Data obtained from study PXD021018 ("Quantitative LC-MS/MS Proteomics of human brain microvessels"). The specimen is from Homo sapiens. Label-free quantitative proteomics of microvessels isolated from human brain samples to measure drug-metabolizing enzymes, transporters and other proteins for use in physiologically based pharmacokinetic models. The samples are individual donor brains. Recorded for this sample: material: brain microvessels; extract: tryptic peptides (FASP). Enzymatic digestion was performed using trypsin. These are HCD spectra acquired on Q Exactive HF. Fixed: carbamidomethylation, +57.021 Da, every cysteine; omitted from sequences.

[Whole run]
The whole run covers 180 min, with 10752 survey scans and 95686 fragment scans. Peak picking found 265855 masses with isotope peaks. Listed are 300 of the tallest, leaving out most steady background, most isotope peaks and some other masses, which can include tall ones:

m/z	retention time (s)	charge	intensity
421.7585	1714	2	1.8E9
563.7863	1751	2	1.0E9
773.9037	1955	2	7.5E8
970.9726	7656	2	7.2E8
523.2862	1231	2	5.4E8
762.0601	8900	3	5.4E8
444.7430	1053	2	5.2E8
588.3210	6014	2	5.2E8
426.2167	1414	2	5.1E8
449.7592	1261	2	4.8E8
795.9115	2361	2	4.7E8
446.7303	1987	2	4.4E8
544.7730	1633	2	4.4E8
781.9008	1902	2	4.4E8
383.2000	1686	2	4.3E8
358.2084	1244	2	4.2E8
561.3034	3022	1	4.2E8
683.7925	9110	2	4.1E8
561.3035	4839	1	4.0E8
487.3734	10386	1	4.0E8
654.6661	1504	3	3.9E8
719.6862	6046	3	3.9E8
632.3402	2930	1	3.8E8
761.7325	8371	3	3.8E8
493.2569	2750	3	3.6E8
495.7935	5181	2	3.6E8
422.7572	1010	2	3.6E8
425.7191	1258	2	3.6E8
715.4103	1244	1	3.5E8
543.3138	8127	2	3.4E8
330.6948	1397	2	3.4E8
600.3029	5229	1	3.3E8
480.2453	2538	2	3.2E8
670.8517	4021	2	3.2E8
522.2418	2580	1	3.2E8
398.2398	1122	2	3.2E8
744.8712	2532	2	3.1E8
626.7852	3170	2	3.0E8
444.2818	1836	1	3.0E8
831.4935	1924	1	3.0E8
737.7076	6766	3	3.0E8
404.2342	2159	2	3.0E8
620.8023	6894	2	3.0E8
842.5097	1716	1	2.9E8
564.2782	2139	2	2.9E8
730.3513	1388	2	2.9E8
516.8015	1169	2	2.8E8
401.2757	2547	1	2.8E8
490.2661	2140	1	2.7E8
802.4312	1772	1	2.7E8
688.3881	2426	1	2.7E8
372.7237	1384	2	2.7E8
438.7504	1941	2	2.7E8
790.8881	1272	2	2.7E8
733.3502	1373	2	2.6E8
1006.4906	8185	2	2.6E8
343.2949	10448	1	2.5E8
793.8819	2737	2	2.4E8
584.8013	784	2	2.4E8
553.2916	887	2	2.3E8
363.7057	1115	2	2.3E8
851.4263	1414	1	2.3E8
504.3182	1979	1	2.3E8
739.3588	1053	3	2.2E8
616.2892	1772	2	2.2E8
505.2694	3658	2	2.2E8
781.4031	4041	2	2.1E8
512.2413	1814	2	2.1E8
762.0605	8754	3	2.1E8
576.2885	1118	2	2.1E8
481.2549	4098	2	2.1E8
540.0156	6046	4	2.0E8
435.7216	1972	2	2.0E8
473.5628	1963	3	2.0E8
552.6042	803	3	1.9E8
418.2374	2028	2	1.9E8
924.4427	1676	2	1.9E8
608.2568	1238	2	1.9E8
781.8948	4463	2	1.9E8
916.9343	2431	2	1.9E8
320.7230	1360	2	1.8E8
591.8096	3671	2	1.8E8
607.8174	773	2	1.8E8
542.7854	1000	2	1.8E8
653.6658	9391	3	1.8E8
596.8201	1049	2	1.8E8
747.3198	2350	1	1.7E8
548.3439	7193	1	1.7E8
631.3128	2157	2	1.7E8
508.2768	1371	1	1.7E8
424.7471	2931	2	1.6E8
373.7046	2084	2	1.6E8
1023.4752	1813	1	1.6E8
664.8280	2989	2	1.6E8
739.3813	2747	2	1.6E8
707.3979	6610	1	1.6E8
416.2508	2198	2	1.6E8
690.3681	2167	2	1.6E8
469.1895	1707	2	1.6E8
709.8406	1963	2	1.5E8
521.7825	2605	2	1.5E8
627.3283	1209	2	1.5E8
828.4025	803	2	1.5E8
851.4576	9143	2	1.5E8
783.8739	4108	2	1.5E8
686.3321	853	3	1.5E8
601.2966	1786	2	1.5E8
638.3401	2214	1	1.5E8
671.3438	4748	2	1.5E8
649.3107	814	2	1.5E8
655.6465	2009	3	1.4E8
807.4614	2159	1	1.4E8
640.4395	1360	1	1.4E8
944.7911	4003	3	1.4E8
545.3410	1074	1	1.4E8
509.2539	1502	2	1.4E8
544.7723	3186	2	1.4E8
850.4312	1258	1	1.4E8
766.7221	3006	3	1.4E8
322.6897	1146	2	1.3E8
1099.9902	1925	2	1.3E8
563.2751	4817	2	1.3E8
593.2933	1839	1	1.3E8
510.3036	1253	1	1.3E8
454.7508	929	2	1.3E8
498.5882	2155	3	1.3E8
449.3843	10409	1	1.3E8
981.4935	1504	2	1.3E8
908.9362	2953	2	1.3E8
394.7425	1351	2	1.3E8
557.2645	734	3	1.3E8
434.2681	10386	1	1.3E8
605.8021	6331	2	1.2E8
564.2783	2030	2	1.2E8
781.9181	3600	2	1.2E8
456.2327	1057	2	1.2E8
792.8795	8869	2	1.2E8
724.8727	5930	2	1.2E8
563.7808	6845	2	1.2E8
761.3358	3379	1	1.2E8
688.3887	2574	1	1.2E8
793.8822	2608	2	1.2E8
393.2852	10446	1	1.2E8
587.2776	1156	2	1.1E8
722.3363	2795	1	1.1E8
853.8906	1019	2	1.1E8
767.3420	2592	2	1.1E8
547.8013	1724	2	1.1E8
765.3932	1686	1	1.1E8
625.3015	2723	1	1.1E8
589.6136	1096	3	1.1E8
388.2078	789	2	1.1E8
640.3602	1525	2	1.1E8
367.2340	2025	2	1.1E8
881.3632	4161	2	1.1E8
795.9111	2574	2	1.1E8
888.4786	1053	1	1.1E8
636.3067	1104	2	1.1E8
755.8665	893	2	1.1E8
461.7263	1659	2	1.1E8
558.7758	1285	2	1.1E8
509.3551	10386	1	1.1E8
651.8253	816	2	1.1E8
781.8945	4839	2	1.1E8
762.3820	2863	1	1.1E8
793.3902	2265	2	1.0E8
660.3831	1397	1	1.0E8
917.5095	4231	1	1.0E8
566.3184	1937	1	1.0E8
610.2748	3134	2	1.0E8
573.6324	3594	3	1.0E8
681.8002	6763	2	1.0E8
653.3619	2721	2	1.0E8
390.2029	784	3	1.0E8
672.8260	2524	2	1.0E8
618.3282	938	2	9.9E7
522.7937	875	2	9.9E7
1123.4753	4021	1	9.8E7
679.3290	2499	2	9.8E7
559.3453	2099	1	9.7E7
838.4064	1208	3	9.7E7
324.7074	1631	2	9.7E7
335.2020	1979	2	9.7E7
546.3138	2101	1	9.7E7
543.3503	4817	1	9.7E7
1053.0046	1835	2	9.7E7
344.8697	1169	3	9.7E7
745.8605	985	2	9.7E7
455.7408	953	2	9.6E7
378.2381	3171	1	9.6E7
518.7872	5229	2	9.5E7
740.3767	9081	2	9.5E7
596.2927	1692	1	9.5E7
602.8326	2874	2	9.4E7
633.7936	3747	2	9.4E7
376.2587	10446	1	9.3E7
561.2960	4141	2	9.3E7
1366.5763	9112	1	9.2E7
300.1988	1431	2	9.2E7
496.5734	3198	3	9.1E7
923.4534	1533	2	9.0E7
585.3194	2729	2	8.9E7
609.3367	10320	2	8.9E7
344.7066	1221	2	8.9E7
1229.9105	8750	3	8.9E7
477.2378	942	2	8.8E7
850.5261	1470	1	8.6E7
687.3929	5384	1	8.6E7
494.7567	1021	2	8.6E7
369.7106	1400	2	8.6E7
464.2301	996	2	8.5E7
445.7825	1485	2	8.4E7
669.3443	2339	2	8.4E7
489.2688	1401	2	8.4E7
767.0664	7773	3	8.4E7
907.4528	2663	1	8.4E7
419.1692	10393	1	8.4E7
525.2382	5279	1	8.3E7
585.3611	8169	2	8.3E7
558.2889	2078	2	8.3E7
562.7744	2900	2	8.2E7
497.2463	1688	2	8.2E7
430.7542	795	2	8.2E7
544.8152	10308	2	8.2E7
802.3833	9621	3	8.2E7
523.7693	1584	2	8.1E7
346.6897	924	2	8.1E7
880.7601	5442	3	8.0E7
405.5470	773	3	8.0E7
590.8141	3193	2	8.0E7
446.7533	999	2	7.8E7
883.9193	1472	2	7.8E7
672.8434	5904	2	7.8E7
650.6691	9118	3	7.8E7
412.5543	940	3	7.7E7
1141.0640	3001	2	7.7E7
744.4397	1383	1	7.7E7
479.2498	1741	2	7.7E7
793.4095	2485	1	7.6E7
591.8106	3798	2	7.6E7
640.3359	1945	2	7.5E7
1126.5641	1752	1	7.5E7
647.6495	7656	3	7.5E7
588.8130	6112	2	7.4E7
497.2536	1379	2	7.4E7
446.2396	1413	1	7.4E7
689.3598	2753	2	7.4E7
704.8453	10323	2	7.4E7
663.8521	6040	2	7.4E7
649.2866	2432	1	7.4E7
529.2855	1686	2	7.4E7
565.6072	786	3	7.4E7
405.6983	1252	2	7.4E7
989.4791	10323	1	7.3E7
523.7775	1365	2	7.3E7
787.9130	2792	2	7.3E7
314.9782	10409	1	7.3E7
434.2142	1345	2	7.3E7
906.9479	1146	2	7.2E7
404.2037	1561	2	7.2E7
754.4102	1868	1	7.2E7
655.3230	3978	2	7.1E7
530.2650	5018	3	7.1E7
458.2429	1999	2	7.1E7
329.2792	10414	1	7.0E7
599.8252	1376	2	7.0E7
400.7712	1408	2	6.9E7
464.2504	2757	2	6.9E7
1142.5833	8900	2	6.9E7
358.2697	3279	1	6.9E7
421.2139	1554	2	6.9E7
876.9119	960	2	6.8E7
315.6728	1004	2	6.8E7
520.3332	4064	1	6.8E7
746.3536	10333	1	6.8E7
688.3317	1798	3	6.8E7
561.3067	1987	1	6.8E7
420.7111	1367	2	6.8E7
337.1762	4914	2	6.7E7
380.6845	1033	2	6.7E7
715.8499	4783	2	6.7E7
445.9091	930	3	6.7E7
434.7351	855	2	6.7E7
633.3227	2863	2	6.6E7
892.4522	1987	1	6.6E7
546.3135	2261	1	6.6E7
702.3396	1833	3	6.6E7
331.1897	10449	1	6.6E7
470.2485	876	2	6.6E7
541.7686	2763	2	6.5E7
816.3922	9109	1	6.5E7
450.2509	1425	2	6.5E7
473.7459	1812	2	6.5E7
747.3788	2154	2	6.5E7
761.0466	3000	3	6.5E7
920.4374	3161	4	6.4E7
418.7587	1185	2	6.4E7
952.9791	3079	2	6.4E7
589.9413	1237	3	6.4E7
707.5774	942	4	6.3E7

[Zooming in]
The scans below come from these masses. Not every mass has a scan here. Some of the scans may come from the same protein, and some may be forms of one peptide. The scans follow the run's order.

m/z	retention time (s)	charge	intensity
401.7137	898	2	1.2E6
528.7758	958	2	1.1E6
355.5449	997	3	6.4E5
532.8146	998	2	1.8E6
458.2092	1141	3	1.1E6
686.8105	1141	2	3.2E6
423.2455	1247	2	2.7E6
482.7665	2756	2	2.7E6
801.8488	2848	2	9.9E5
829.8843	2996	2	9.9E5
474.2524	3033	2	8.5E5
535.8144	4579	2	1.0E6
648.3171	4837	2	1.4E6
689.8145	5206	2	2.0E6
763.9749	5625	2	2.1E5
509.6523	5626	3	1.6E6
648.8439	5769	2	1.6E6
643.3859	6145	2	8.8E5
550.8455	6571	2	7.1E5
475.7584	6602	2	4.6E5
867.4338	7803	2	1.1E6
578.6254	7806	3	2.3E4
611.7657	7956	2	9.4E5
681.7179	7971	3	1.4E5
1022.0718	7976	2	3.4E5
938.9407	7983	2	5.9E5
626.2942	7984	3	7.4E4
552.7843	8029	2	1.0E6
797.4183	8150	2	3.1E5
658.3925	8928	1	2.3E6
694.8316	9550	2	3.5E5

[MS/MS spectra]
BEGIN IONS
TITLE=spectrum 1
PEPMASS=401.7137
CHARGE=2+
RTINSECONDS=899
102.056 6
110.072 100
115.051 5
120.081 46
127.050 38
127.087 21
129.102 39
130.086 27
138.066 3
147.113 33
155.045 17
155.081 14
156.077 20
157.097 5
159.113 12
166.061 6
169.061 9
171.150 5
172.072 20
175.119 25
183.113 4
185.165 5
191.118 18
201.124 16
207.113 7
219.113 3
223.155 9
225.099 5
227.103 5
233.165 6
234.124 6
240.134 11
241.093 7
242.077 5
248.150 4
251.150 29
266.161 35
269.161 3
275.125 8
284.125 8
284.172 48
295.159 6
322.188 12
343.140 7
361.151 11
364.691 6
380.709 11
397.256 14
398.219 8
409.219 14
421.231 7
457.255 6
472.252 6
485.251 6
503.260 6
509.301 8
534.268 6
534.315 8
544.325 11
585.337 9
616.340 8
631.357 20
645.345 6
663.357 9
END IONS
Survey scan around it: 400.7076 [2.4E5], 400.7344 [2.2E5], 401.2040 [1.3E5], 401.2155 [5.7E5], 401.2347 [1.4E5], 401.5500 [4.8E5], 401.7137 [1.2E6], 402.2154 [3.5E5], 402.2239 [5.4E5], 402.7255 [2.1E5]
Likeliest peptide: GNSFLHK
Confidence in the match: 99%
Marked peaks:
110.072: Imm-H
120.081: Imm-F
129.102: y(1)-H2O+
130.086: y(1)-NH3+
147.113: y(1)+
155.045: b(2)-NH3+
172.072: b(2)+
241.093: b(3)-H2O+
242.077: b(3)-NH3+
266.161: y(2)-H2O+
284.172: y(2)+
364.691: y(6)-NH3++
397.256: y(3)+
398.219: internal FLH
485.251: internal SFLH
544.325: y(4)+
631.357: y(5)+

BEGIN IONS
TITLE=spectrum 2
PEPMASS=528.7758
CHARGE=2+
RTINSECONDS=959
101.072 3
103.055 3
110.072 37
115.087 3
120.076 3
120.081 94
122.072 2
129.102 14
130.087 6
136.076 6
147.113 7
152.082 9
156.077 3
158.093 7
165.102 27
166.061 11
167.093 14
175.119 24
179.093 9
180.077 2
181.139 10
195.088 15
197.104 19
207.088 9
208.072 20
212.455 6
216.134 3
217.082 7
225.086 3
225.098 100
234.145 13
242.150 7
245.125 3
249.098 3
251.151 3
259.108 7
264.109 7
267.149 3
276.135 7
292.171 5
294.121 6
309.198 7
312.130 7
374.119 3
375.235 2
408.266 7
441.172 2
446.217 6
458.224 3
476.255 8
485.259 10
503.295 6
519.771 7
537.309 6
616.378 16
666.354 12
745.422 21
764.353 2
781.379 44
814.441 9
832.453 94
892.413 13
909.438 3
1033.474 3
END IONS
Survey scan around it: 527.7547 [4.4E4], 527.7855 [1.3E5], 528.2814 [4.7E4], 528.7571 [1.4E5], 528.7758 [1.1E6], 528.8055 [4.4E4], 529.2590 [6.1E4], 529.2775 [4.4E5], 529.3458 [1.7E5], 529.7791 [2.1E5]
Likeliest peptide: SHSELQISR
Confidence in the match: 99%
Marked peaks:
101.072: Imm-Q
110.072: Imm-H
158.093: y(1)-NH3+
175.119: y(1)+
197.104: a(2)+
207.088: b(2)-H2O+
217.082: internal SE
225.098: b(2)+
242.150: internal LQ
245.125: y(2)-NH3+
294.121: b(3)-H2O+
312.130: b(3)+
375.235: y(3)+
441.172: b(4)+
458.224: internal SELQ
476.255: y(8)-H2O++
485.259: y(8)++
503.295: y(4)+
519.771: precursor-H2O++
616.378: y(5)+
745.422: y(6)+
814.441: y(7)-H2O+
832.453: y(7)+

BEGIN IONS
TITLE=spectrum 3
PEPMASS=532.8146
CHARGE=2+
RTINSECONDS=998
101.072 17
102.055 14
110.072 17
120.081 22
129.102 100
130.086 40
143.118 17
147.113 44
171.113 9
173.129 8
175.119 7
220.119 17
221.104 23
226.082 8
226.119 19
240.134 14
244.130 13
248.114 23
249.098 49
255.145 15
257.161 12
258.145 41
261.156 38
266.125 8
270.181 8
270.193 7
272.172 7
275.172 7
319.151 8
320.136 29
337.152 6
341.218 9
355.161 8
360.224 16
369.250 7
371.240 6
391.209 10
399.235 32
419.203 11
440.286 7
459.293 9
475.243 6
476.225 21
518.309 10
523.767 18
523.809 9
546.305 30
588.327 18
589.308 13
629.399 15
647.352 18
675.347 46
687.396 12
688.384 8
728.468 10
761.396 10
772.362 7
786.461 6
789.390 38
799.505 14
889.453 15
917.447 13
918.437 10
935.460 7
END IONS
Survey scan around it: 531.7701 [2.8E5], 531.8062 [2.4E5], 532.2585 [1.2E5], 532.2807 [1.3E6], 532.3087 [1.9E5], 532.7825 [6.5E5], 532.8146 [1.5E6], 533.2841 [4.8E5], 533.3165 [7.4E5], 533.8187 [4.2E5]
Likeliest peptide: QHAVGIVVNK
Confidence in the match: 99%
Marked peaks:
101.072: a(1)+
110.072: Imm-H
129.102: y(1)-H2O+
130.086: y(1)-NH3+
143.118: internal AV-CO
147.113: y(1)+
171.113: internal AV
244.130: y(2)-NH3+
248.114: b(2)-H2O+
249.098: b(2)-NH3+
261.156: y(2)+
266.125: b(2)+
270.181: internal VGI
319.151: b(3)-H2O+
320.136: b(3)-NH3+
341.218: internal AVGI
360.224: y(3)+
369.250: internal VGIV
419.203: b(4)-NH3+
459.293: y(4)+
475.243: b(5)-H2O+
476.225: b(5)-NH3+
523.809: precursor-H2O++
588.327: b(6)-H2O+
589.308: b(6)-NH3+
629.399: y(6)+
687.396: b(7)-H2O+
688.384: b(7)-NH3+
728.468: y(7)+
786.461: b(8)-H2O+
799.505: y(8)+

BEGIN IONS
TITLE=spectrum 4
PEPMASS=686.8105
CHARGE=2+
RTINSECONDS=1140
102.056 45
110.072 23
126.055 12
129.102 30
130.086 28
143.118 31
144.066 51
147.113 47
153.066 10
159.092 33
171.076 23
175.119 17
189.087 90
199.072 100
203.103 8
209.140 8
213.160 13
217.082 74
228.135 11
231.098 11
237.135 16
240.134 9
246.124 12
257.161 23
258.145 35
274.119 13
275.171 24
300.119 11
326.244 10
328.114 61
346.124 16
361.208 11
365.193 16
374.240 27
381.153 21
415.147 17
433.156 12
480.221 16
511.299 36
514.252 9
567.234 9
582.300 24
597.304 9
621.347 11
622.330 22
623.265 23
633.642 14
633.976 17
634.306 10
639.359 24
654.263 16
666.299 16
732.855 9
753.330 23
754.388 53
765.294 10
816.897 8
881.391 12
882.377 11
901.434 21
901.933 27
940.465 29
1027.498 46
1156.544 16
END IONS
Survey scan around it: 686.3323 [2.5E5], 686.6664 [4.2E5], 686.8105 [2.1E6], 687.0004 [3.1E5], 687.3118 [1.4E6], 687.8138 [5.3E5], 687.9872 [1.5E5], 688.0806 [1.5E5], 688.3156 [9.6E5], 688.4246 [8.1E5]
Likeliest peptide: DTESWDQHVQK
Confidence in the match: 99%
Marked peaks:
102.056: Imm-E
110.072: Imm-H
129.102: y(1)-H2O+
130.086: y(1)-NH3+
147.113: y(1)+
159.092: Imm-W
189.087: a(2)+
199.072: b(2)-H2O+
203.103: internal TE-CO
209.140: internal HV-CO
217.082: b(2)+
228.135: internal VQ
231.098: internal TE
237.135: internal HV
246.124: internal SW-CO
257.161: y(2)-H2O+
258.145: y(2)-NH3+
274.119: internal SW
275.171: y(2)+
328.114: b(3)-H2O+
346.124: b(3)+
365.193: internal QHV
374.240: y(3)+
381.153: internal DQH
415.147: b(4)-H2O+
433.156: b(4)+
480.221: internal DQHV
511.299: y(4)+
514.252: y(8)++
567.234: internal WDQH
622.330: y(5)-NH3+
639.359: y(5)+
754.388: y(6)+
940.465: y(7)+
1027.498: y(8)+
1156.544: y(9)+

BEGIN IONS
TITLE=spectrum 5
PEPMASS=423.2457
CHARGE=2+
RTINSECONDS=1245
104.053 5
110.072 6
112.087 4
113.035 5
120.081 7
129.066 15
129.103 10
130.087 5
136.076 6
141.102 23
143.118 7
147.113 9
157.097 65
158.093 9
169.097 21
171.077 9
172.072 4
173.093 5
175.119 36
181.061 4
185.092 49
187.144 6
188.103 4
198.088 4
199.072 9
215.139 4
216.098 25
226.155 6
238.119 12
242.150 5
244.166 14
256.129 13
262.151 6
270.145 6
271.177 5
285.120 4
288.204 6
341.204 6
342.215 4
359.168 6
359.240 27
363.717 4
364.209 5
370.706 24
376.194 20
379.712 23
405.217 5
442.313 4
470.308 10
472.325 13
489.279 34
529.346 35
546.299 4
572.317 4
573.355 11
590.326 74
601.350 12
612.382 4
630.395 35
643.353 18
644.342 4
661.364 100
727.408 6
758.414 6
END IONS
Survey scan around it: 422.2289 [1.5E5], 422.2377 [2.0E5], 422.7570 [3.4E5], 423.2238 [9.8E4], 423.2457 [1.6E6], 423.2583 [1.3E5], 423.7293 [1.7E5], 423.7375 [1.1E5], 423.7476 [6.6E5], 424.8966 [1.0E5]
Likeliest peptide: TNTGLALR
Confidence in the match: 99%
Marked peaks:
112.087: Imm-R-NH3
158.093: y(1)-NH3+
175.119: y(1)+
188.103: a(2)+
198.088: b(2)-H2O+
199.072: b(2)-NH3+
216.098: b(2)+
242.150: internal GLA
271.177: y(2)-NH3+
288.204: y(2)+
342.215: y(3)-NH3+
359.240: y(3)+
363.717: y(7)-H2O++
364.209: y(7)-NH3++
472.325: y(4)+
529.346: y(5)+
612.382: y(6)-H2O+
630.395: y(6)+
727.408: y(7)-NH3+

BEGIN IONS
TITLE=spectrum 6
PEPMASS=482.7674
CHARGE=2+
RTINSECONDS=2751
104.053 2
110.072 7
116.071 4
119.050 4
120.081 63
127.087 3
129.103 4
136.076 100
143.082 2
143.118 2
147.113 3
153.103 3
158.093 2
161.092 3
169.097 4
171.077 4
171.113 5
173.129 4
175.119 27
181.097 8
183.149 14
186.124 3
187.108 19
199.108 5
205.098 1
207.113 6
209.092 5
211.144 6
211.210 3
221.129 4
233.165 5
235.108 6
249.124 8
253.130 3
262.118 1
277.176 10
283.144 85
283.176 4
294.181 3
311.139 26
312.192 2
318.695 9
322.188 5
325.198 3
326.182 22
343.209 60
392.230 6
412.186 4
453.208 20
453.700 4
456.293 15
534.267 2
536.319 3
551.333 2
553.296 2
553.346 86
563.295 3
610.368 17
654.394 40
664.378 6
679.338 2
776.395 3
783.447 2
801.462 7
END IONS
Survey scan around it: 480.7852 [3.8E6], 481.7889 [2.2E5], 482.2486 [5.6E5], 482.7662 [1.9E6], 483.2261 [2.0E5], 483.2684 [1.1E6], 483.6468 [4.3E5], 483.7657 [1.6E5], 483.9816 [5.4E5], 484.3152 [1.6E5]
Likeliest peptide: YFTPIPAR
Confidence in the match: 99%
Marked peaks:
120.081: Imm-F
136.076: Imm-Y
158.093: y(1)-NH3+
169.097: internal PA
171.113: internal TP-CO
175.119: y(1)+
181.097: internal TP-H2O
183.149: internal PI-CO
199.108: internal TP
211.144: internal PI
221.129: internal FT-CO
249.124: internal FT
277.176: y(5)++
283.144: a(2)+
294.181: internal TPI-H2O
311.139: b(2)+
312.192: internal TPI
318.695: y(6)-H2O++
325.198: y(3)-H2O+
326.182: y(3)-NH3+
343.209: y(3)+
392.230: y(7)-H2O++
412.186: b(3)+
456.293: y(4)+
536.319: y(5)-NH3+
553.346: y(5)+
654.394: y(6)+
783.447: y(7)-H2O+
801.462: y(7)+

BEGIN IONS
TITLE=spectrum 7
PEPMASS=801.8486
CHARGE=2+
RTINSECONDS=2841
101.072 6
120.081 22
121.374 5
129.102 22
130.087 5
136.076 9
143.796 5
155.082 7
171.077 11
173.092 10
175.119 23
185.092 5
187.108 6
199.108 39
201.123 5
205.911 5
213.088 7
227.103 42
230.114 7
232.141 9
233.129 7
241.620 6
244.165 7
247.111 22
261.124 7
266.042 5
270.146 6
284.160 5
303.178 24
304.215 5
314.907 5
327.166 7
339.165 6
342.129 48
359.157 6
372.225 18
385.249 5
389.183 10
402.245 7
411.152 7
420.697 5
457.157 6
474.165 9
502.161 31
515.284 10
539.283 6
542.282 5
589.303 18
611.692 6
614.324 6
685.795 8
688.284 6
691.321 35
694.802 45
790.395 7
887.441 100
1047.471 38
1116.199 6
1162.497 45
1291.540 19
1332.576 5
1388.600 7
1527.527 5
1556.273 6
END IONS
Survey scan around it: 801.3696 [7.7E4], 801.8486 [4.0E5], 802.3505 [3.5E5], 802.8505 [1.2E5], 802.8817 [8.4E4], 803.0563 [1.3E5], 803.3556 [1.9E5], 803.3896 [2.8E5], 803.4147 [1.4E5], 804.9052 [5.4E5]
Likeliest peptide: VDPEDCPVCEVAGR
Confidence in the match: 99%
Marked peaks:
175.119: y(1)+
185.092: internal DP-CO
187.108: a(2)+
199.108: internal PE-CO
213.088: internal DP
227.103: internal PE
232.141: y(2)+
284.160: a(3)+
303.178: y(3)+
342.129: internal DPE
402.245: y(4)+
457.157: internal DPED
502.161: internal PEDC
685.795: y(12)-H2O++
691.321: y(6)+
694.802: y(12)++
790.395: y(7)+
887.441: y(8)+
1047.471: y(9)+
1162.497: y(10)+
1291.540: y(11)+
1388.600: y(12)+

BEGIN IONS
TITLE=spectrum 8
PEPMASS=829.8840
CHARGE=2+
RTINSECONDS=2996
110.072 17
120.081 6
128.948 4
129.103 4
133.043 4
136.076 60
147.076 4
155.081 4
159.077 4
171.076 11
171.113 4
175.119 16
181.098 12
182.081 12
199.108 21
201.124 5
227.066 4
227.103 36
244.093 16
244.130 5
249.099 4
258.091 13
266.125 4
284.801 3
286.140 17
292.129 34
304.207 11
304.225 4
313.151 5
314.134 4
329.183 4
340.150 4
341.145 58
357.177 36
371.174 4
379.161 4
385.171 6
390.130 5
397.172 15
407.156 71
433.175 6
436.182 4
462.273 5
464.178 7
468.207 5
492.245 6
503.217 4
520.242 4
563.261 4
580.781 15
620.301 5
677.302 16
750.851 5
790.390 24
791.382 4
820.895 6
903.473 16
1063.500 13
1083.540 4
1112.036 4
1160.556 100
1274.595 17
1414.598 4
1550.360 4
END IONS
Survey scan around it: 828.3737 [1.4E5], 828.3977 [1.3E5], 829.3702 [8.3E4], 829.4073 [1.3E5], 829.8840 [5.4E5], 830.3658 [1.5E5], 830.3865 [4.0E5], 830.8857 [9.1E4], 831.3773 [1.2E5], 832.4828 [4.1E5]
Likeliest peptide: ASPENPCLINECVR
Confidence in the match: 99%
Marked peaks:
133.043: Imm-C(cam)
159.077: b(2)+
175.119: y(1)+
314.134: internal SPE
341.145: internal PEN
357.177: a(4)+
371.174: internal PCL
385.171: b(4)+
563.261: y(4)+
580.781: y(9)++
677.302: y(5)+
750.851: y(12)++
790.390: y(6)+
903.473: y(7)+
1063.500: y(8)+
1160.556: y(9)+
1274.595: y(10)+

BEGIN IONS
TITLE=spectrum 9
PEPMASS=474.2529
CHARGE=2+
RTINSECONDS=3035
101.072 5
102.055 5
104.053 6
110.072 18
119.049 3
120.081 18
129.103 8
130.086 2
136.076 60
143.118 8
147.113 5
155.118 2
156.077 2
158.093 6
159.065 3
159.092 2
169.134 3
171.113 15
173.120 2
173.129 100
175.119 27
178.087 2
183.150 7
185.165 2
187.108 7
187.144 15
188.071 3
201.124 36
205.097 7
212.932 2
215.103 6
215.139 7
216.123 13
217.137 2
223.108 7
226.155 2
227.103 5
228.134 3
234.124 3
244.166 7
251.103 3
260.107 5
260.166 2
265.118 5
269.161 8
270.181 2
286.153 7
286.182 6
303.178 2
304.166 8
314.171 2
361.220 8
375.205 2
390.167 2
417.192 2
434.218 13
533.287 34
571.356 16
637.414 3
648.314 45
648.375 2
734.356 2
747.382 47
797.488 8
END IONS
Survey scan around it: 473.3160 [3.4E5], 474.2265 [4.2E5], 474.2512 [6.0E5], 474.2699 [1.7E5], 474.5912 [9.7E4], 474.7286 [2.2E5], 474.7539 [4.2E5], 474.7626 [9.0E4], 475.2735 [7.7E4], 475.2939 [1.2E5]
Likeliest peptide: SLVDVMQR
Confidence in the match: 99%
Marked peaks:
101.072: Imm-Q
104.053: Imm-M
158.093: y(1)-NH3+
173.129: a(2)+
175.119: y(1)+
187.108: internal VD-CO
201.124: b(2)+
215.103: internal VD
260.107: internal MQ
286.153: y(2)-NH3+
303.178: y(2)+
314.171: internal VDV
417.192: y(3)-NH3+
434.218: y(3)+
533.287: y(4)+
648.314: y(5)+
747.382: y(6)+

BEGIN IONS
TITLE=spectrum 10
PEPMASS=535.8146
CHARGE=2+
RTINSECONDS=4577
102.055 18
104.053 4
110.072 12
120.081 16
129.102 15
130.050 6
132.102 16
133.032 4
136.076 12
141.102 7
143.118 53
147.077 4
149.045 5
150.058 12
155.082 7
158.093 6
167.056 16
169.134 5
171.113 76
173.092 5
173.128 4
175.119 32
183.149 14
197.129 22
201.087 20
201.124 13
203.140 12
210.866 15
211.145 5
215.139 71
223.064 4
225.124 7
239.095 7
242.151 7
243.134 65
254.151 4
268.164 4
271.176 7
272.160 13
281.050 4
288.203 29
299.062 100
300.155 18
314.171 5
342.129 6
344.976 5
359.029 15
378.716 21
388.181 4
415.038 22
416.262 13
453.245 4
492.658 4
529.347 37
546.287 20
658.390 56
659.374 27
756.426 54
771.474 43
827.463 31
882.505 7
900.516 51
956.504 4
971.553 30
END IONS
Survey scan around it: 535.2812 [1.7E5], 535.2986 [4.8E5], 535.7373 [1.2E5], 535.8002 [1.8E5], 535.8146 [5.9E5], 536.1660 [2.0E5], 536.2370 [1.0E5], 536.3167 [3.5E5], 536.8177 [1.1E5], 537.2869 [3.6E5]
Likeliest peptide: VAELELQLR
Confidence in the match: 99%
Marked peaks:
102.055: Imm-E
143.118: a(2)+
158.093: y(1)-NH3+
171.113: b(2)+
175.119: y(1)+
271.176: y(2)-NH3+
272.160: a(3)+
288.203: y(2)+
300.155: b(3)+
314.171: internal AEL
416.262: y(3)+
529.347: y(4)+
658.390: y(5)+
771.474: y(6)+
882.505: y(7)-H2O+
900.516: y(7)+
971.553: y(8)+

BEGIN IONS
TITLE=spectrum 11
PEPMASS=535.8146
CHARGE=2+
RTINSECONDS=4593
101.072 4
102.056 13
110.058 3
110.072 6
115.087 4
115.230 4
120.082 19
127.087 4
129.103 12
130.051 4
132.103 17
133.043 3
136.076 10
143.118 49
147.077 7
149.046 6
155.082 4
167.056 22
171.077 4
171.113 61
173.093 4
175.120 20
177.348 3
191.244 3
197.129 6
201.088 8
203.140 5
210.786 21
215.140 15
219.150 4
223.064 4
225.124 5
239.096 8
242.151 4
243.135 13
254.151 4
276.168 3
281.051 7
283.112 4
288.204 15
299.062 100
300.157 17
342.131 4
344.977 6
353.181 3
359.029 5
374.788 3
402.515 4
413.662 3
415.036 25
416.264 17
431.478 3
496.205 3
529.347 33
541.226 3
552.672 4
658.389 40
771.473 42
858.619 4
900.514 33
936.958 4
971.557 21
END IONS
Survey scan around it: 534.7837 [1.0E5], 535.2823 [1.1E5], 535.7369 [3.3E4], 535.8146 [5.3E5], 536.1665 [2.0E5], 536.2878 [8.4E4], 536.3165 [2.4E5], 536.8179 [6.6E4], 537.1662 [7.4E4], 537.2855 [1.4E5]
The same precursor as scan 10 and at about the same time. Recurring here: scan 10's y(1)+, y(2)+, y(3)+, y(4)+, y(5)+, y(6)+, y(7)+ and y(8)+.
Likeliest peptide: VAELELQLR
Confidence in the match: 99%
Marked peaks:
101.072: Imm-Q
102.056: Imm-E
143.118: a(2)+
171.113: b(2)+
173.093: internal AE-CO
175.120: y(1)+
201.088: internal AE
215.140: internal EL-CO
225.124: internal EL-H2O
242.151: internal LQ
243.135: internal EL
288.204: y(2)+
300.157: b(3)+
416.264: y(3)+
529.347: y(4)+
658.389: y(5)+
771.473: y(6)+
900.514: y(7)+
971.557: y(8)+

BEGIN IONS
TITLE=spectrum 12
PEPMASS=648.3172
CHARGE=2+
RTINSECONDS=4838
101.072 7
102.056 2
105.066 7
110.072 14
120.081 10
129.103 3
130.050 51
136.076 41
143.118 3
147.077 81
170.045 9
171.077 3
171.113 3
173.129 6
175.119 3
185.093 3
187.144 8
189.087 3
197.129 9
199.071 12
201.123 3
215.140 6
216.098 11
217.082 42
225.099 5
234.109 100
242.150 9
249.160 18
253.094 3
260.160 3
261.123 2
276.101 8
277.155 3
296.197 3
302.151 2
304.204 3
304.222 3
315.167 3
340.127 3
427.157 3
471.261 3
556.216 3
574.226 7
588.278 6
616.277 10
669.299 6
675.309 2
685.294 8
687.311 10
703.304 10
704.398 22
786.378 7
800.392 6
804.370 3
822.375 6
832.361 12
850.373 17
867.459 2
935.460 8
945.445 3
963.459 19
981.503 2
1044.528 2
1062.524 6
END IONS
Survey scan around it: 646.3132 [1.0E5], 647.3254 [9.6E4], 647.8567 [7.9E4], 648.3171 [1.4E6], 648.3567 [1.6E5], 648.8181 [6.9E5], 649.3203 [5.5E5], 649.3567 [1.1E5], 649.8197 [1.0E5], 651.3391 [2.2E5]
Likeliest peptide: YLSDHSFLVSQ
Confidence in the match: 98%
Marked peaks:
101.072: Imm-Q
110.072: Imm-H
120.081: Imm-F
130.050: y(1)-NH3+
136.076: Imm-Y
147.077: y(1)+
173.129: internal LS-CO
201.123: internal LS
216.098: y(2)-H2O+
217.082: y(2)-NH3+
225.099: internal HS
234.109: y(2)+
249.160: a(2)+
253.094: internal DH
277.155: b(2)+
315.167: y(3)-H2O+
340.127: internal SDH
427.157: internal SDHS
588.278: a(5)+
616.277: b(5)+
675.309: a(6)+
685.294: b(6)-H2O+
703.304: b(6)+
800.392: y(7)-NH3+
822.375: a(7)+
832.361: b(7)-H2O+
850.373: b(7)+
935.460: a(8)+
945.445: b(8)-H2O+
963.459: b(8)+
1062.524: b(9)+

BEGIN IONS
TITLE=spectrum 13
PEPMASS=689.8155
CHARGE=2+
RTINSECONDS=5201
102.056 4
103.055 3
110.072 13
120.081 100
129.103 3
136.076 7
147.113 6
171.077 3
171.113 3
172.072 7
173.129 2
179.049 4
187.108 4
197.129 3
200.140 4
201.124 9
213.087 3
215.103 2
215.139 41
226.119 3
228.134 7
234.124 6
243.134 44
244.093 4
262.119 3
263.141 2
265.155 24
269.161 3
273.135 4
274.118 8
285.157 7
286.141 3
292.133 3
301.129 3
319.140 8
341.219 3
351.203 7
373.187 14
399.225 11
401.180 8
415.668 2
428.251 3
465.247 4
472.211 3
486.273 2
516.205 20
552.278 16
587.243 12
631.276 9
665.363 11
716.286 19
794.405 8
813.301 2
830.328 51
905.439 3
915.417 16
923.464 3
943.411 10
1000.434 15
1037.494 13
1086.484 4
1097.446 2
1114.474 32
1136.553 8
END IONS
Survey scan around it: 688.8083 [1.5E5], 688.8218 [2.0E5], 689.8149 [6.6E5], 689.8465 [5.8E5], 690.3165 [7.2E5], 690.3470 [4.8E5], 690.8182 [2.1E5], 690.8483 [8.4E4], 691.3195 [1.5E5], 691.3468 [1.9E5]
Likeliest peptide: RDEDAENLGNFV
Confidence in the match: 99%
Marked peaks:
102.056: Imm-E
120.081: Imm-F
171.113: internal LG
172.072: internal GN
200.140: internal NL-CO
228.134: internal NL
234.124: internal NF-CO
244.093: internal EN
262.119: internal NF
265.155: y(2)+
285.157: internal NLG
319.140: internal GNF
373.187: a(3)+
401.180: b(3)+
415.668: b(7)++
472.211: b(8)++
516.205: b(4)+
587.243: b(5)+
631.276: b(11)++
716.286: b(6)+
813.301: b(7)-NH3+
830.328: b(7)+
915.417: a(8)+
943.411: b(8)+
1000.434: b(9)+
1086.484: a(10)+
1097.446: b(10)-NH3+
1114.474: b(10)+

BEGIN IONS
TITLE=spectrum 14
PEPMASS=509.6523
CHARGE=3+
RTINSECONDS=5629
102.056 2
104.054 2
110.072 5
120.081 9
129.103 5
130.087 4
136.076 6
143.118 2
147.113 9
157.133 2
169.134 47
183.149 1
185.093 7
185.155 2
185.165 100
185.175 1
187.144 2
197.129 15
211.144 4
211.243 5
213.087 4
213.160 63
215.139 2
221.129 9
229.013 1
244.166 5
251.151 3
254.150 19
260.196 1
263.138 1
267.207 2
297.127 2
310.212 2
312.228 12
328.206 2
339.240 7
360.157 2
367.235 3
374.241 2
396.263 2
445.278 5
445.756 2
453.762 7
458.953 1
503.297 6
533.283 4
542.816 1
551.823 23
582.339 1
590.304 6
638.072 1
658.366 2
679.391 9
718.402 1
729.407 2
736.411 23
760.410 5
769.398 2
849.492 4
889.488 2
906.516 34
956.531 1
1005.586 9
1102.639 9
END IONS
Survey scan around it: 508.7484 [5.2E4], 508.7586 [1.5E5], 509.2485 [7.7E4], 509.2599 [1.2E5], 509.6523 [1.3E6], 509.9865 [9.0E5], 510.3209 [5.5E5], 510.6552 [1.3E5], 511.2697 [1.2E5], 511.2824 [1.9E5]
Likeliest peptide: VIVIPVGIGPHANLK
Confidence in the match: 99%
Marked peaks:
110.072: Imm-H
129.103: y(1)-H2O+
130.087: y(1)-NH3+
147.113: y(1)+
169.134: internal PV-CO
183.149: internal IP-CO
185.165: a(2)+
197.129: internal PV
211.144: internal IP
213.160: b(2)+
254.150: internal PVG
260.196: y(2)+
310.212: internal VIP
312.228: b(3)+
367.235: internal IPVG
374.241: y(3)+
445.278: y(4)+
453.762: y(9)++
503.297: y(10)++
533.283: internal PHANL
551.823: y(11)++
582.339: y(5)+
679.391: y(6)+
736.411: y(7)+
849.492: y(8)+
889.488: y(9)-NH3+
906.516: y(9)+
1005.586: y(10)+
1102.639: y(11)+

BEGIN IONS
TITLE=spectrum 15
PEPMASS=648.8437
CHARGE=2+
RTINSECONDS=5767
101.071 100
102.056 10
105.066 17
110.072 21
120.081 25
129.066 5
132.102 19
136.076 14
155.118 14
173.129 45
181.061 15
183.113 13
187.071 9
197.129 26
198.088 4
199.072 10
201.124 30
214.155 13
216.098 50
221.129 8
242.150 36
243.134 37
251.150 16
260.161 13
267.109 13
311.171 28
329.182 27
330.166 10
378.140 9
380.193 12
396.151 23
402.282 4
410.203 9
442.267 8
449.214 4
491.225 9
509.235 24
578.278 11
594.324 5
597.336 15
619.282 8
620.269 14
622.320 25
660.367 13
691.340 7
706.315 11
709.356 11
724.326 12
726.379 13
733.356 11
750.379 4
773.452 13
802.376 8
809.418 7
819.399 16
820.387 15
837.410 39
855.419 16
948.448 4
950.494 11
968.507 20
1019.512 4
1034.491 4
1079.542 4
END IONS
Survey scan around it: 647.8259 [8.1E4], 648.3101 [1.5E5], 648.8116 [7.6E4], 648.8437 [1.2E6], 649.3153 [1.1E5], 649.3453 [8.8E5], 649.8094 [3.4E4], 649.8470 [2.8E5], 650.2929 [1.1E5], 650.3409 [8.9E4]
Likeliest peptide: LSQLEEHLSQL
Confidence in the match: 99%
Marked peaks:
101.071: Imm-Q
102.056: Imm-E
110.072: Imm-H
132.102: y(1)+
173.129: a(2)+
183.113: b(2)-H2O+
198.088: internal SQ-H2O
201.124: b(2)+
216.098: internal SQ
242.150: y(2)-H2O+
243.134: y(2)-NH3+
251.150: internal HL
260.161: y(2)+
267.109: internal EH
311.171: b(3)-H2O+
329.182: b(3)+
330.166: y(3)-NH3+
378.140: internal EEH-H2O
380.193: internal EHL
396.151: internal EEH
410.203: b(7)-H2O++
442.267: b(4)+
509.235: internal LEEH
597.336: y(5)+
709.356: y(6)-NH3+
726.379: y(6)+
809.418: a(7)+
819.399: b(7)-H2O+
820.387: b(7)-NH3+
837.410: b(7)+
855.419: y(7)+
950.494: b(8)+
968.507: y(8)+
1019.512: b(9)-H2O+
1079.542: y(9)-NH3+

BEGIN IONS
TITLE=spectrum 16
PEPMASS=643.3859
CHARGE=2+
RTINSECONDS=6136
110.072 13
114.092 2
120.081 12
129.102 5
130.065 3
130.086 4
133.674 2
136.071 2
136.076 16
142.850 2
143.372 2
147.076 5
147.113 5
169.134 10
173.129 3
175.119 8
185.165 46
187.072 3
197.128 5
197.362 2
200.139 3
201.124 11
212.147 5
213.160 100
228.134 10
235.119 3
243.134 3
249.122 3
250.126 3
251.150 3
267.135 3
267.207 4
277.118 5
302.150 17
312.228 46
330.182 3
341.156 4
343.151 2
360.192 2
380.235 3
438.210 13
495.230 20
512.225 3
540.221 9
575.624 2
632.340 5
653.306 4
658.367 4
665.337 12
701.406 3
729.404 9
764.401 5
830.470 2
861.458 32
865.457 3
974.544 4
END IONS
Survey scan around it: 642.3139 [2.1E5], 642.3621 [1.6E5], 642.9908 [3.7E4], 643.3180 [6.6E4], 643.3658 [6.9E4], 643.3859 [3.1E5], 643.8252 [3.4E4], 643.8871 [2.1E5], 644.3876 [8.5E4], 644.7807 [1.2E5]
Compared with scan 14, the neutral mass is about 241.18 Da lighter. Shared peaks include that scan's b(2)+ and b(3)+. Moved by the same mass: scan 14's y(5)+ to 341.156 (y(3)+ here), y(6)+ to 438.210 (y(4)+ here), y(7)+ to 495.230 (y(5)+ here), y(9)+ to 665.337 (y(7)+ here), y(10)+ to 764.401 (y(8)+ here).
Likeliest peptide: VIVIPVGIGPHAN
Confidence in the match: 99%
Marked peaks:
110.072: Imm-H
169.134: internal PV-CO
185.165: a(2)+
187.072: y(2)-NH3+
197.128: internal PV
213.160: b(2)+
228.134: internal GIG
235.119: internal PH
312.228: b(3)+
341.156: y(3)+
438.210: y(4)+
495.230: y(5)+
665.337: y(7)+
764.401: y(8)+
861.458: y(9)+
974.544: y(10)+

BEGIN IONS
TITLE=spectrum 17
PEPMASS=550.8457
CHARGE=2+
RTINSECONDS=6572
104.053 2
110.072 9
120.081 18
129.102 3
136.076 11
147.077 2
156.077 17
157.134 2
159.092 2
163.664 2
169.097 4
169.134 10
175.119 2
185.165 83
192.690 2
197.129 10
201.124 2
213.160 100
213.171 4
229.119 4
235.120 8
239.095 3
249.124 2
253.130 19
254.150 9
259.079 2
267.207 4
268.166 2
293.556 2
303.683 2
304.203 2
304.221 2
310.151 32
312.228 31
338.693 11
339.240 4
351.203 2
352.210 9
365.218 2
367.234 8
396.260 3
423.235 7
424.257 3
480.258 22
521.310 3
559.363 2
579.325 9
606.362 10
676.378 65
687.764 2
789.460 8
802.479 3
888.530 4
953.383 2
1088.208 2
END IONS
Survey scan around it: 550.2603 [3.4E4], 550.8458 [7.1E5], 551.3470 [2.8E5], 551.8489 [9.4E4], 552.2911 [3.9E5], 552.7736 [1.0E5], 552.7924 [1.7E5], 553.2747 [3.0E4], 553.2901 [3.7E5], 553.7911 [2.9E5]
Relative to scan 16, this peptide measures about 185.08 Da lighter. Recurring here: that scan's b(2)+ and b(3)+. Shifted by that mass: that scan's y(3)+ to 156.077 (y(1)+ here), y(4)+ to 253.130 (y(2)+ here), y(5)+ to 310.151 (y(3)+ here), y(7)+ to 480.258 (y(5)+ here), y(8)+ to 579.325 (y(6)+ here).
Likeliest peptide: VIVIPVGIGPH
Confidence in the match: 99%
Marked peaks:
110.072: Imm-H
156.077: y(1)+
169.134: internal PV-CO
185.165: a(2)+
197.129: internal PV
213.160: b(2)+
235.120: y(2)-H2O+
253.130: y(2)+
254.150: internal PVG
268.166: internal IGP
310.151: y(3)+
312.228: b(3)+
338.693: y(7)++
367.234: internal IPVG
423.235: y(4)+
424.257: internal PVGIG
480.258: y(5)+
521.310: internal PVGIGP
579.325: y(6)+
676.378: y(7)+
789.460: y(8)+
888.530: y(9)+

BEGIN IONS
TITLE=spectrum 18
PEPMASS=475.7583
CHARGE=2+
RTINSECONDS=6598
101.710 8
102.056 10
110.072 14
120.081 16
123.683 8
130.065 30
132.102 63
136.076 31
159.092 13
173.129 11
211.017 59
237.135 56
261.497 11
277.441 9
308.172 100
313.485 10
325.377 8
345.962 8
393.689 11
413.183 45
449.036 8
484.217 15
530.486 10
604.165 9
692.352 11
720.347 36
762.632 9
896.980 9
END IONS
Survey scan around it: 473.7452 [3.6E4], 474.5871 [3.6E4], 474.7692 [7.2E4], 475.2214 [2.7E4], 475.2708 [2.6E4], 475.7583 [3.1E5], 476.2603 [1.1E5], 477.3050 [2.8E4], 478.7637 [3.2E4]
Likeliest peptide: VHAPWEVL
Confidence in the match: 95%
Marked peaks:
102.056: Imm-E
110.072: Imm-H
132.102: y(1)+
159.092: Imm-W
237.135: b(2)+
308.172: b(3)+
413.183: internal PWE
484.217: internal APWE
692.352: a(6)+
720.347: b(6)+

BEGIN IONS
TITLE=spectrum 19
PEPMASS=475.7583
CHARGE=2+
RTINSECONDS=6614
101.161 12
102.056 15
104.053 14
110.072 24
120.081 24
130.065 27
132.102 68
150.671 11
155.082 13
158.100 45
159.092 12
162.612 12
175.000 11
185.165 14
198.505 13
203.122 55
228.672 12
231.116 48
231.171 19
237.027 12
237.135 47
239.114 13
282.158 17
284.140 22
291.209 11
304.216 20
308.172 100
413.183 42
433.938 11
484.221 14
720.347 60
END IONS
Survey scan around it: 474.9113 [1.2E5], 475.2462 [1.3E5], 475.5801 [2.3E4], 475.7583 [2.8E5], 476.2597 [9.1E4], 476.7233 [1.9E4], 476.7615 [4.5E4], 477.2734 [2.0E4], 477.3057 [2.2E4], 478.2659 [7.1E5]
Same precursor as scan 18 and at about the same time. Recurring here: scan 18's b(2)+, b(3)+, b(6)+ and y(1)+.
Likeliest peptide: VHAPWEVL
Confidence in the match: 95%
Marked peaks:
102.056: Imm-E
110.072: Imm-H
132.102: y(1)+
159.092: Imm-W
231.171: y(2)+
237.135: b(2)+
284.140: internal PW
308.172: b(3)+
413.183: internal PWE
484.221: internal APWE
720.347: b(6)+

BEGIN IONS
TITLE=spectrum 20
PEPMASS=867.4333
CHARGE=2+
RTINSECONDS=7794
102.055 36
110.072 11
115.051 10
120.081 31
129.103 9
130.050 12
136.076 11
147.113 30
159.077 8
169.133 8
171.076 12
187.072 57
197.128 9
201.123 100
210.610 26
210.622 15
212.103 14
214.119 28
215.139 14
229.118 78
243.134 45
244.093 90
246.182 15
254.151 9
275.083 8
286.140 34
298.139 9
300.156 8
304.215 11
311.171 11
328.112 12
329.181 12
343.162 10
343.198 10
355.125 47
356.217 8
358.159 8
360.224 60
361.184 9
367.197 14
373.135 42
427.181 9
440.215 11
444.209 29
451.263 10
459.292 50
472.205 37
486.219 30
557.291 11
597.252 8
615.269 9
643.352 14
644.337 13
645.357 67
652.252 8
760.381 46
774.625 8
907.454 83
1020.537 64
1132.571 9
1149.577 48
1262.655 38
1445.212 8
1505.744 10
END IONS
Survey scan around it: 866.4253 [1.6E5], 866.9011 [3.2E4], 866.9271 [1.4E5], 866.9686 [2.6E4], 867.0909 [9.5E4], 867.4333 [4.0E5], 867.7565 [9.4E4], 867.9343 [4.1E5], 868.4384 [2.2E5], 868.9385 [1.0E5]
Likeliest peptide: VEGGEIELFDGEVNVK
Confidence in the match: 99%
Marked peaks:
102.055: Imm-E
115.051: internal GG
120.081: Imm-F
129.103: y(1)-H2O+
147.113: y(1)+
159.077: internal EG-CO
187.072: internal EG
201.123: a(2)+
214.119: internal VN
215.139: internal EI-CO
229.118: b(2)+
243.134: internal EI
244.093: internal EGG
246.182: y(2)+
286.140: b(3)+
300.156: internal GEI
343.162: b(4)+
343.198: y(3)-NH3+
356.217: internal IEL
360.224: y(3)+
373.135: internal EGGE
444.209: a(5)+
459.292: y(4)+
472.205: b(5)+
645.357: y(6)+
760.381: y(7)+
907.454: y(8)+
1020.537: y(9)+
1149.577: y(10)+
1262.655: y(11)+
1505.744: y(14)+

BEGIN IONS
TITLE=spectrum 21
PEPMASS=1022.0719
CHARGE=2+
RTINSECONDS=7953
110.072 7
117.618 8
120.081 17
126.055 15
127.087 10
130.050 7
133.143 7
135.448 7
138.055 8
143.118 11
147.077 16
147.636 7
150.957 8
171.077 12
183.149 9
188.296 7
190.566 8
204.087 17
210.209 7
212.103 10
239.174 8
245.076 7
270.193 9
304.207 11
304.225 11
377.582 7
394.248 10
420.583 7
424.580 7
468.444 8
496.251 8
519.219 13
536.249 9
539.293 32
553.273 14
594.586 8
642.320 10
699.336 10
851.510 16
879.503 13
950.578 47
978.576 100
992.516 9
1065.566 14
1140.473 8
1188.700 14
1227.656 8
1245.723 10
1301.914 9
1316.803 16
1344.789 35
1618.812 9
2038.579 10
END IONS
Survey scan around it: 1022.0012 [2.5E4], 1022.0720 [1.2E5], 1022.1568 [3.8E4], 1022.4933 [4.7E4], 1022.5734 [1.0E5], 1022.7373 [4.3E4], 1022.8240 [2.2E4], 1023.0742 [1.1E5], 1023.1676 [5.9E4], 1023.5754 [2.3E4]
Likeliest peptide: RLPGDIQVVPIGVGPNANVQ
Confidence in the match: 90%
Marked peaks:
130.050: y(1)-NH3+
147.077: y(1)+
270.193: b(2)+
496.251: internal PNANV
539.293: b(5)+
642.320: y(6)+
699.336: y(7)+
851.510: a(8)+
879.503: b(8)+
950.578: a(9)+
978.576: b(9)+
1065.566: y(11)+
1188.700: b(11)+
1245.723: b(12)+
1316.803: a(13)+
1344.789: b(13)+

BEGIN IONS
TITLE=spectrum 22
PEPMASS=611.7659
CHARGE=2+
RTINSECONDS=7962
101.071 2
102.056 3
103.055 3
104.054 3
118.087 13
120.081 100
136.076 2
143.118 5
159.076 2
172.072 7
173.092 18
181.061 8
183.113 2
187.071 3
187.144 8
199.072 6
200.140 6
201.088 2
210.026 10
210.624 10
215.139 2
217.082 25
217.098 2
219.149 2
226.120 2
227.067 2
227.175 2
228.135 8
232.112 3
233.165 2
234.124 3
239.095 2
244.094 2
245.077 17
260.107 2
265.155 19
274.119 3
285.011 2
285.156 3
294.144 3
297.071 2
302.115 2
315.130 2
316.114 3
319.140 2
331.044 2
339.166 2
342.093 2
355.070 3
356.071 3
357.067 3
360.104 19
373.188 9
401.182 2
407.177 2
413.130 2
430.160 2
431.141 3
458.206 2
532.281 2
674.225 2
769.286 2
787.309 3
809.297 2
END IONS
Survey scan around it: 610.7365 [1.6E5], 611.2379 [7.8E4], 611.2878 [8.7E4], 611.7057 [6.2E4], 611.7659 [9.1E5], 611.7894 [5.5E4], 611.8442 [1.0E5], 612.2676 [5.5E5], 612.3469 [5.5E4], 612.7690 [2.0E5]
Relative to scan 13, this peptide measures about 156.10 Da lighter. Shared peaks include scan 13's y(2)+. Moved by the same mass: that scan's b(3)+ to 245.077 (b(2)+ here), b(4)+ to 360.104 (b(3)+ here), b(5)+ to 431.141 (b(4)+ here), b(7)+ to 674.225 (b(6)+ here), b(8)+ to 787.309 (b(7)+ here).
Likeliest peptide: DEDAENLGNFV
Confidence in the match: 99%
Marked peaks:
102.056: Imm-E
118.087: y(1)+
120.081: Imm-F
159.076: internal DA-CO
172.072: internal GN
173.092: internal AE-CO
187.071: internal DA
200.140: internal NL-CO
201.088: internal AE
217.082: a(2)+
227.067: b(2)-H2O+
228.135: internal NL
244.094: internal EN
245.077: b(2)+
265.155: y(2)+
285.156: internal NLG
315.130: internal AEN
316.114: internal EDA
319.140: internal GNF
342.093: b(3)-H2O+
360.104: b(3)+
413.130: b(4)-H2O+
430.160: internal DAEN
431.141: b(4)+
532.281: y(5)-NH3+
674.225: b(6)+
787.309: b(7)+

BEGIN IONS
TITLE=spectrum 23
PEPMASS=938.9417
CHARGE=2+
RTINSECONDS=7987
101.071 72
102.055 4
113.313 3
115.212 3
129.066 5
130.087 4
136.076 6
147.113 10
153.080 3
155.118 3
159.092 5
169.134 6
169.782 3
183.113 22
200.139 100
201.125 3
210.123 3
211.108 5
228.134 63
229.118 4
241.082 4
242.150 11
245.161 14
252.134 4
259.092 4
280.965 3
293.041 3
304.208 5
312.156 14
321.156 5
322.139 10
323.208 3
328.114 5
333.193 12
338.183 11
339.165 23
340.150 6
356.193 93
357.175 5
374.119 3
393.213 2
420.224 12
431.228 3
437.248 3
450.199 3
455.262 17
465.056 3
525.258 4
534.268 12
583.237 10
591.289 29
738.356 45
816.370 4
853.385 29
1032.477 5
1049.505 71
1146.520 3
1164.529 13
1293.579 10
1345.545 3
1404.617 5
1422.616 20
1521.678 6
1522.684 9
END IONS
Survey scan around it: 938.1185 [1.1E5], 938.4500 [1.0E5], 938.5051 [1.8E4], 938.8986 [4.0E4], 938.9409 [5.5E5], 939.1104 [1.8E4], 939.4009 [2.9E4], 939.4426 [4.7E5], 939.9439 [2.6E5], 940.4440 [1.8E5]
Likeliest peptide: NLQVEEDPVDFGNSWK
Confidence in the match: 99%
Marked peaks:
101.071: Imm-Q
102.055: Imm-E
130.087: y(1)-NH3+
147.113: y(1)+
159.092: Imm-W
200.139: a(2)+
201.125: internal VE-CO
210.123: b(2)-H2O+
211.108: b(2)-NH3+
228.134: b(2)+
229.118: internal VE
241.082: internal EE-H2O
242.150: internal LQ
259.092: internal EE
312.156: internal DPV
333.193: y(2)+
338.183: b(3)-H2O+
339.165: b(3)-NH3+
356.193: b(3)+
357.175: internal QVE
374.119: internal EED
420.224: y(3)+
437.248: b(4)-H2O+
455.262: b(4)+
525.258: y(9)++
534.268: y(4)+
591.289: y(5)+
738.356: y(6)+
816.370: y(14)-H2O++
853.385: y(7)+
1032.477: y(9)-NH3+
1049.505: y(9)+
1146.520: y(10)-H2O+
1164.529: y(10)+
1293.579: y(11)+
1404.617: y(12)-H2O+
1422.616: y(12)+
1521.678: y(13)+
1522.684: y(13)+ isotope

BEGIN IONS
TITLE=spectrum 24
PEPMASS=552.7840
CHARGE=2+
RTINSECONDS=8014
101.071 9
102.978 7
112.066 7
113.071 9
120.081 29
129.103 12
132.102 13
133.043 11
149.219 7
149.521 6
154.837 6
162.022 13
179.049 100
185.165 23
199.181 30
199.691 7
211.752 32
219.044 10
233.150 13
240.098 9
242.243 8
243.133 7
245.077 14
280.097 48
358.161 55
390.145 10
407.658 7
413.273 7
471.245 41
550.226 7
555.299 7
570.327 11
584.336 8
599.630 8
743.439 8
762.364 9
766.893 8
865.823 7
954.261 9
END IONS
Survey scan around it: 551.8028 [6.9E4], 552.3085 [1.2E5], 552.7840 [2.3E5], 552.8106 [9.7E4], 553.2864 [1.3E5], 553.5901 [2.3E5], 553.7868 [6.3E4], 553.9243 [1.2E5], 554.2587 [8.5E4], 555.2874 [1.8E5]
Likeliest peptide: ILDELLQTC
Confidence in the match: 99%
Marked peaks:
101.071: Imm-Q
133.043: Imm-C(cam)
179.049: y(1)+
199.181: a(2)+
280.097: y(2)+
358.161: internal LDE
390.145: y(3)-H2O+
471.245: b(4)+
584.336: b(5)+

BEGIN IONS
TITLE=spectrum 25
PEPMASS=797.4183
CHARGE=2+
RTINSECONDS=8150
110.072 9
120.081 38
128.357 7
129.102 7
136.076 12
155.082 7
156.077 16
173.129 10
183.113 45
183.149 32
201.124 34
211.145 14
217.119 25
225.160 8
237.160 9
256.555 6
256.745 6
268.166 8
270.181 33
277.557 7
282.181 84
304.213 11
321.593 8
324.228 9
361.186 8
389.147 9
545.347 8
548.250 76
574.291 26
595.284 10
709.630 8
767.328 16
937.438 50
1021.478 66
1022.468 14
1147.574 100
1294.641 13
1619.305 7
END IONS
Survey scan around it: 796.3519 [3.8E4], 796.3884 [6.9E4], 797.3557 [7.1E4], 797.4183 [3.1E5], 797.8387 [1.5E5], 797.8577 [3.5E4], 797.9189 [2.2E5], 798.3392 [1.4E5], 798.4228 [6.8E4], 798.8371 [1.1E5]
Likeliest peptide: VTVFPIGIGDRYDAA
Confidence in the match: 90%
Marked peaks:
120.081: Imm-F
136.076: Imm-Y
173.129: a(2)+
183.113: b(2)-H2O+
183.149: internal PI-CO
201.124: b(2)+
211.145: internal PI
268.166: internal PIG
282.181: b(3)-H2O+
574.291: y(11)++
595.284: y(5)+
767.328: y(7)+
937.438: y(9)+
1147.574: y(11)+
1294.641: y(12)+

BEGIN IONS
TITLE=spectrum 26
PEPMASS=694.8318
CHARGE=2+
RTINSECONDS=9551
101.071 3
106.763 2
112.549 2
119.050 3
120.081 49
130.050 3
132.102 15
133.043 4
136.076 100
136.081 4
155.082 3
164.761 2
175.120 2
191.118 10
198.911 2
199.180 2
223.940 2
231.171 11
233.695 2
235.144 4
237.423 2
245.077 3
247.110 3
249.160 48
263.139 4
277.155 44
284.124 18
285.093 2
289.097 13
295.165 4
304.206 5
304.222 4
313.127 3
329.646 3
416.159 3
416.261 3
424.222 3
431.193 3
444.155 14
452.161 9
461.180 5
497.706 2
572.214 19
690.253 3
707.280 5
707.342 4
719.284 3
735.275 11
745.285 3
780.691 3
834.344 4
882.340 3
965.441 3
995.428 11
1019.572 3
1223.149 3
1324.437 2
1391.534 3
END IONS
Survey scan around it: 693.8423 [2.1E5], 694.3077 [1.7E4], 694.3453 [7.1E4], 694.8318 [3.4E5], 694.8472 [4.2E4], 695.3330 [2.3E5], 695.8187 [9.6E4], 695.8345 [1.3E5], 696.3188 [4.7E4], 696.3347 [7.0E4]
Likeliest peptide: YLFPGECQYVL
Confidence in the match: 99%
Marked peaks:
101.071: Imm-Q
120.081: Imm-F
132.102: y(1)+
133.043: Imm-C(cam)
136.076: Imm-Y
155.082: internal PG
231.171: y(2)+
235.144: internal YV-CO
249.160: a(2)+
263.139: internal YV
277.155: b(2)+
284.124: internal PGE
289.097: internal CQ
424.222: b(3)+
431.193: internal FPGE
444.155: internal PGEC
452.161: internal CQY
572.214: internal PGECQ
707.342: b(6)+
735.275: internal PGECQY
965.441: y(8)+
995.428: b(8)+

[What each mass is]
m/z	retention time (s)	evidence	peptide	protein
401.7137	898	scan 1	GNSFLHK	VWF
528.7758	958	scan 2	SHSELQISR	NUMA1
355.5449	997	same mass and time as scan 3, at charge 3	QHAVGIVVNK	RPL21
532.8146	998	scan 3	QHAVGIVVNK	RPL21
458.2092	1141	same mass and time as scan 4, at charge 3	DTESWDQHVQK	ATP1B2
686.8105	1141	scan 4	DTESWDQHVQK	ATP1B2
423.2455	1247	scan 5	TNTGLALR	VWF
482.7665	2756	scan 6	YFTPIPAR	NUMA1
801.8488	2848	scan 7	VDPEDCPVCEVAGR	VWF
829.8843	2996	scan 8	ASPENPCLINECVR	VWF
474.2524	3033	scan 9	SLVDVMQR	VWF
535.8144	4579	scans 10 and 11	VAELELQLR	NUMA1
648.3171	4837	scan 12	YLSDHSFLVSQ	VWF
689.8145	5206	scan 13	RDEDAENLGNFV	ATP1B2
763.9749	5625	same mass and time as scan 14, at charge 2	VIVIPVGIGPHANLK	VWF
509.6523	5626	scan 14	VIVIPVGIGPHANLK	VWF
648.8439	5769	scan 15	LSQLEEHLSQL	NUMA1
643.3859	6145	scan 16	VIVIPVGIGPHAN	VWF
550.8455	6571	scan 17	VIVIPVGIGPH	VWF
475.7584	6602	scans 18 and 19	VHAPWEVL	ANO6
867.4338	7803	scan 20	VEGGEIELFDGEVNVK	VWF
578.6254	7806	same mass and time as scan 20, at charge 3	VEGGEIELFDGEVNVK	VWF
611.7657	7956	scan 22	DEDAENLGNFV	ATP1B2
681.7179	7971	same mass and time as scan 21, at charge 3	RLPGDIQVVPIGVGPNANVQ	VWF
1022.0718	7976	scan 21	RLPGDIQVVPIGVGPNANVQ	VWF
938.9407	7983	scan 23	NLQVEEDPVDFGNSWK	VWF
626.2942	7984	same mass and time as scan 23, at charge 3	NLQVEEDPVDFGNSWK	VWF
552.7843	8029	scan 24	ILDELLQTC	VWF
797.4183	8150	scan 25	VTVFPIGIGDRYDAA	VWF
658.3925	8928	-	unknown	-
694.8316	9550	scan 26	YLFPGECQYVL	VWF

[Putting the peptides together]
- Scans 1, 5, 7, 8, 9, 12, 14, 16, 17, 20, 21, 23, 24, 25 and 26: 15 peptides of von Willebrand factor (VWF, P04275). These scans cover residues 883-893, 929-944, 1011-1026, 1182-1204, 1409-1423, 1576-1594, 1618-1637, 1756-1763, 1820-1834, 1864-1870 and 2522-2535 of its 2813 residues.
- Scans 2, 6, 10, 11 and 15: 4 peptides of Nuclear mitotic apparatus protein 1 (NUMA1, Q14980). These scans cover residues 387-397, 673-681, 861-869 and 1774-1781 of its 2115 residues.
- Scans 4, 13 and 22: 3 peptides of Sodium/potassium-transporting ATPase subunit beta-2 (ATP1B2, P14415). These scans cover residues 99-109 and 204-215 of its 290 residues.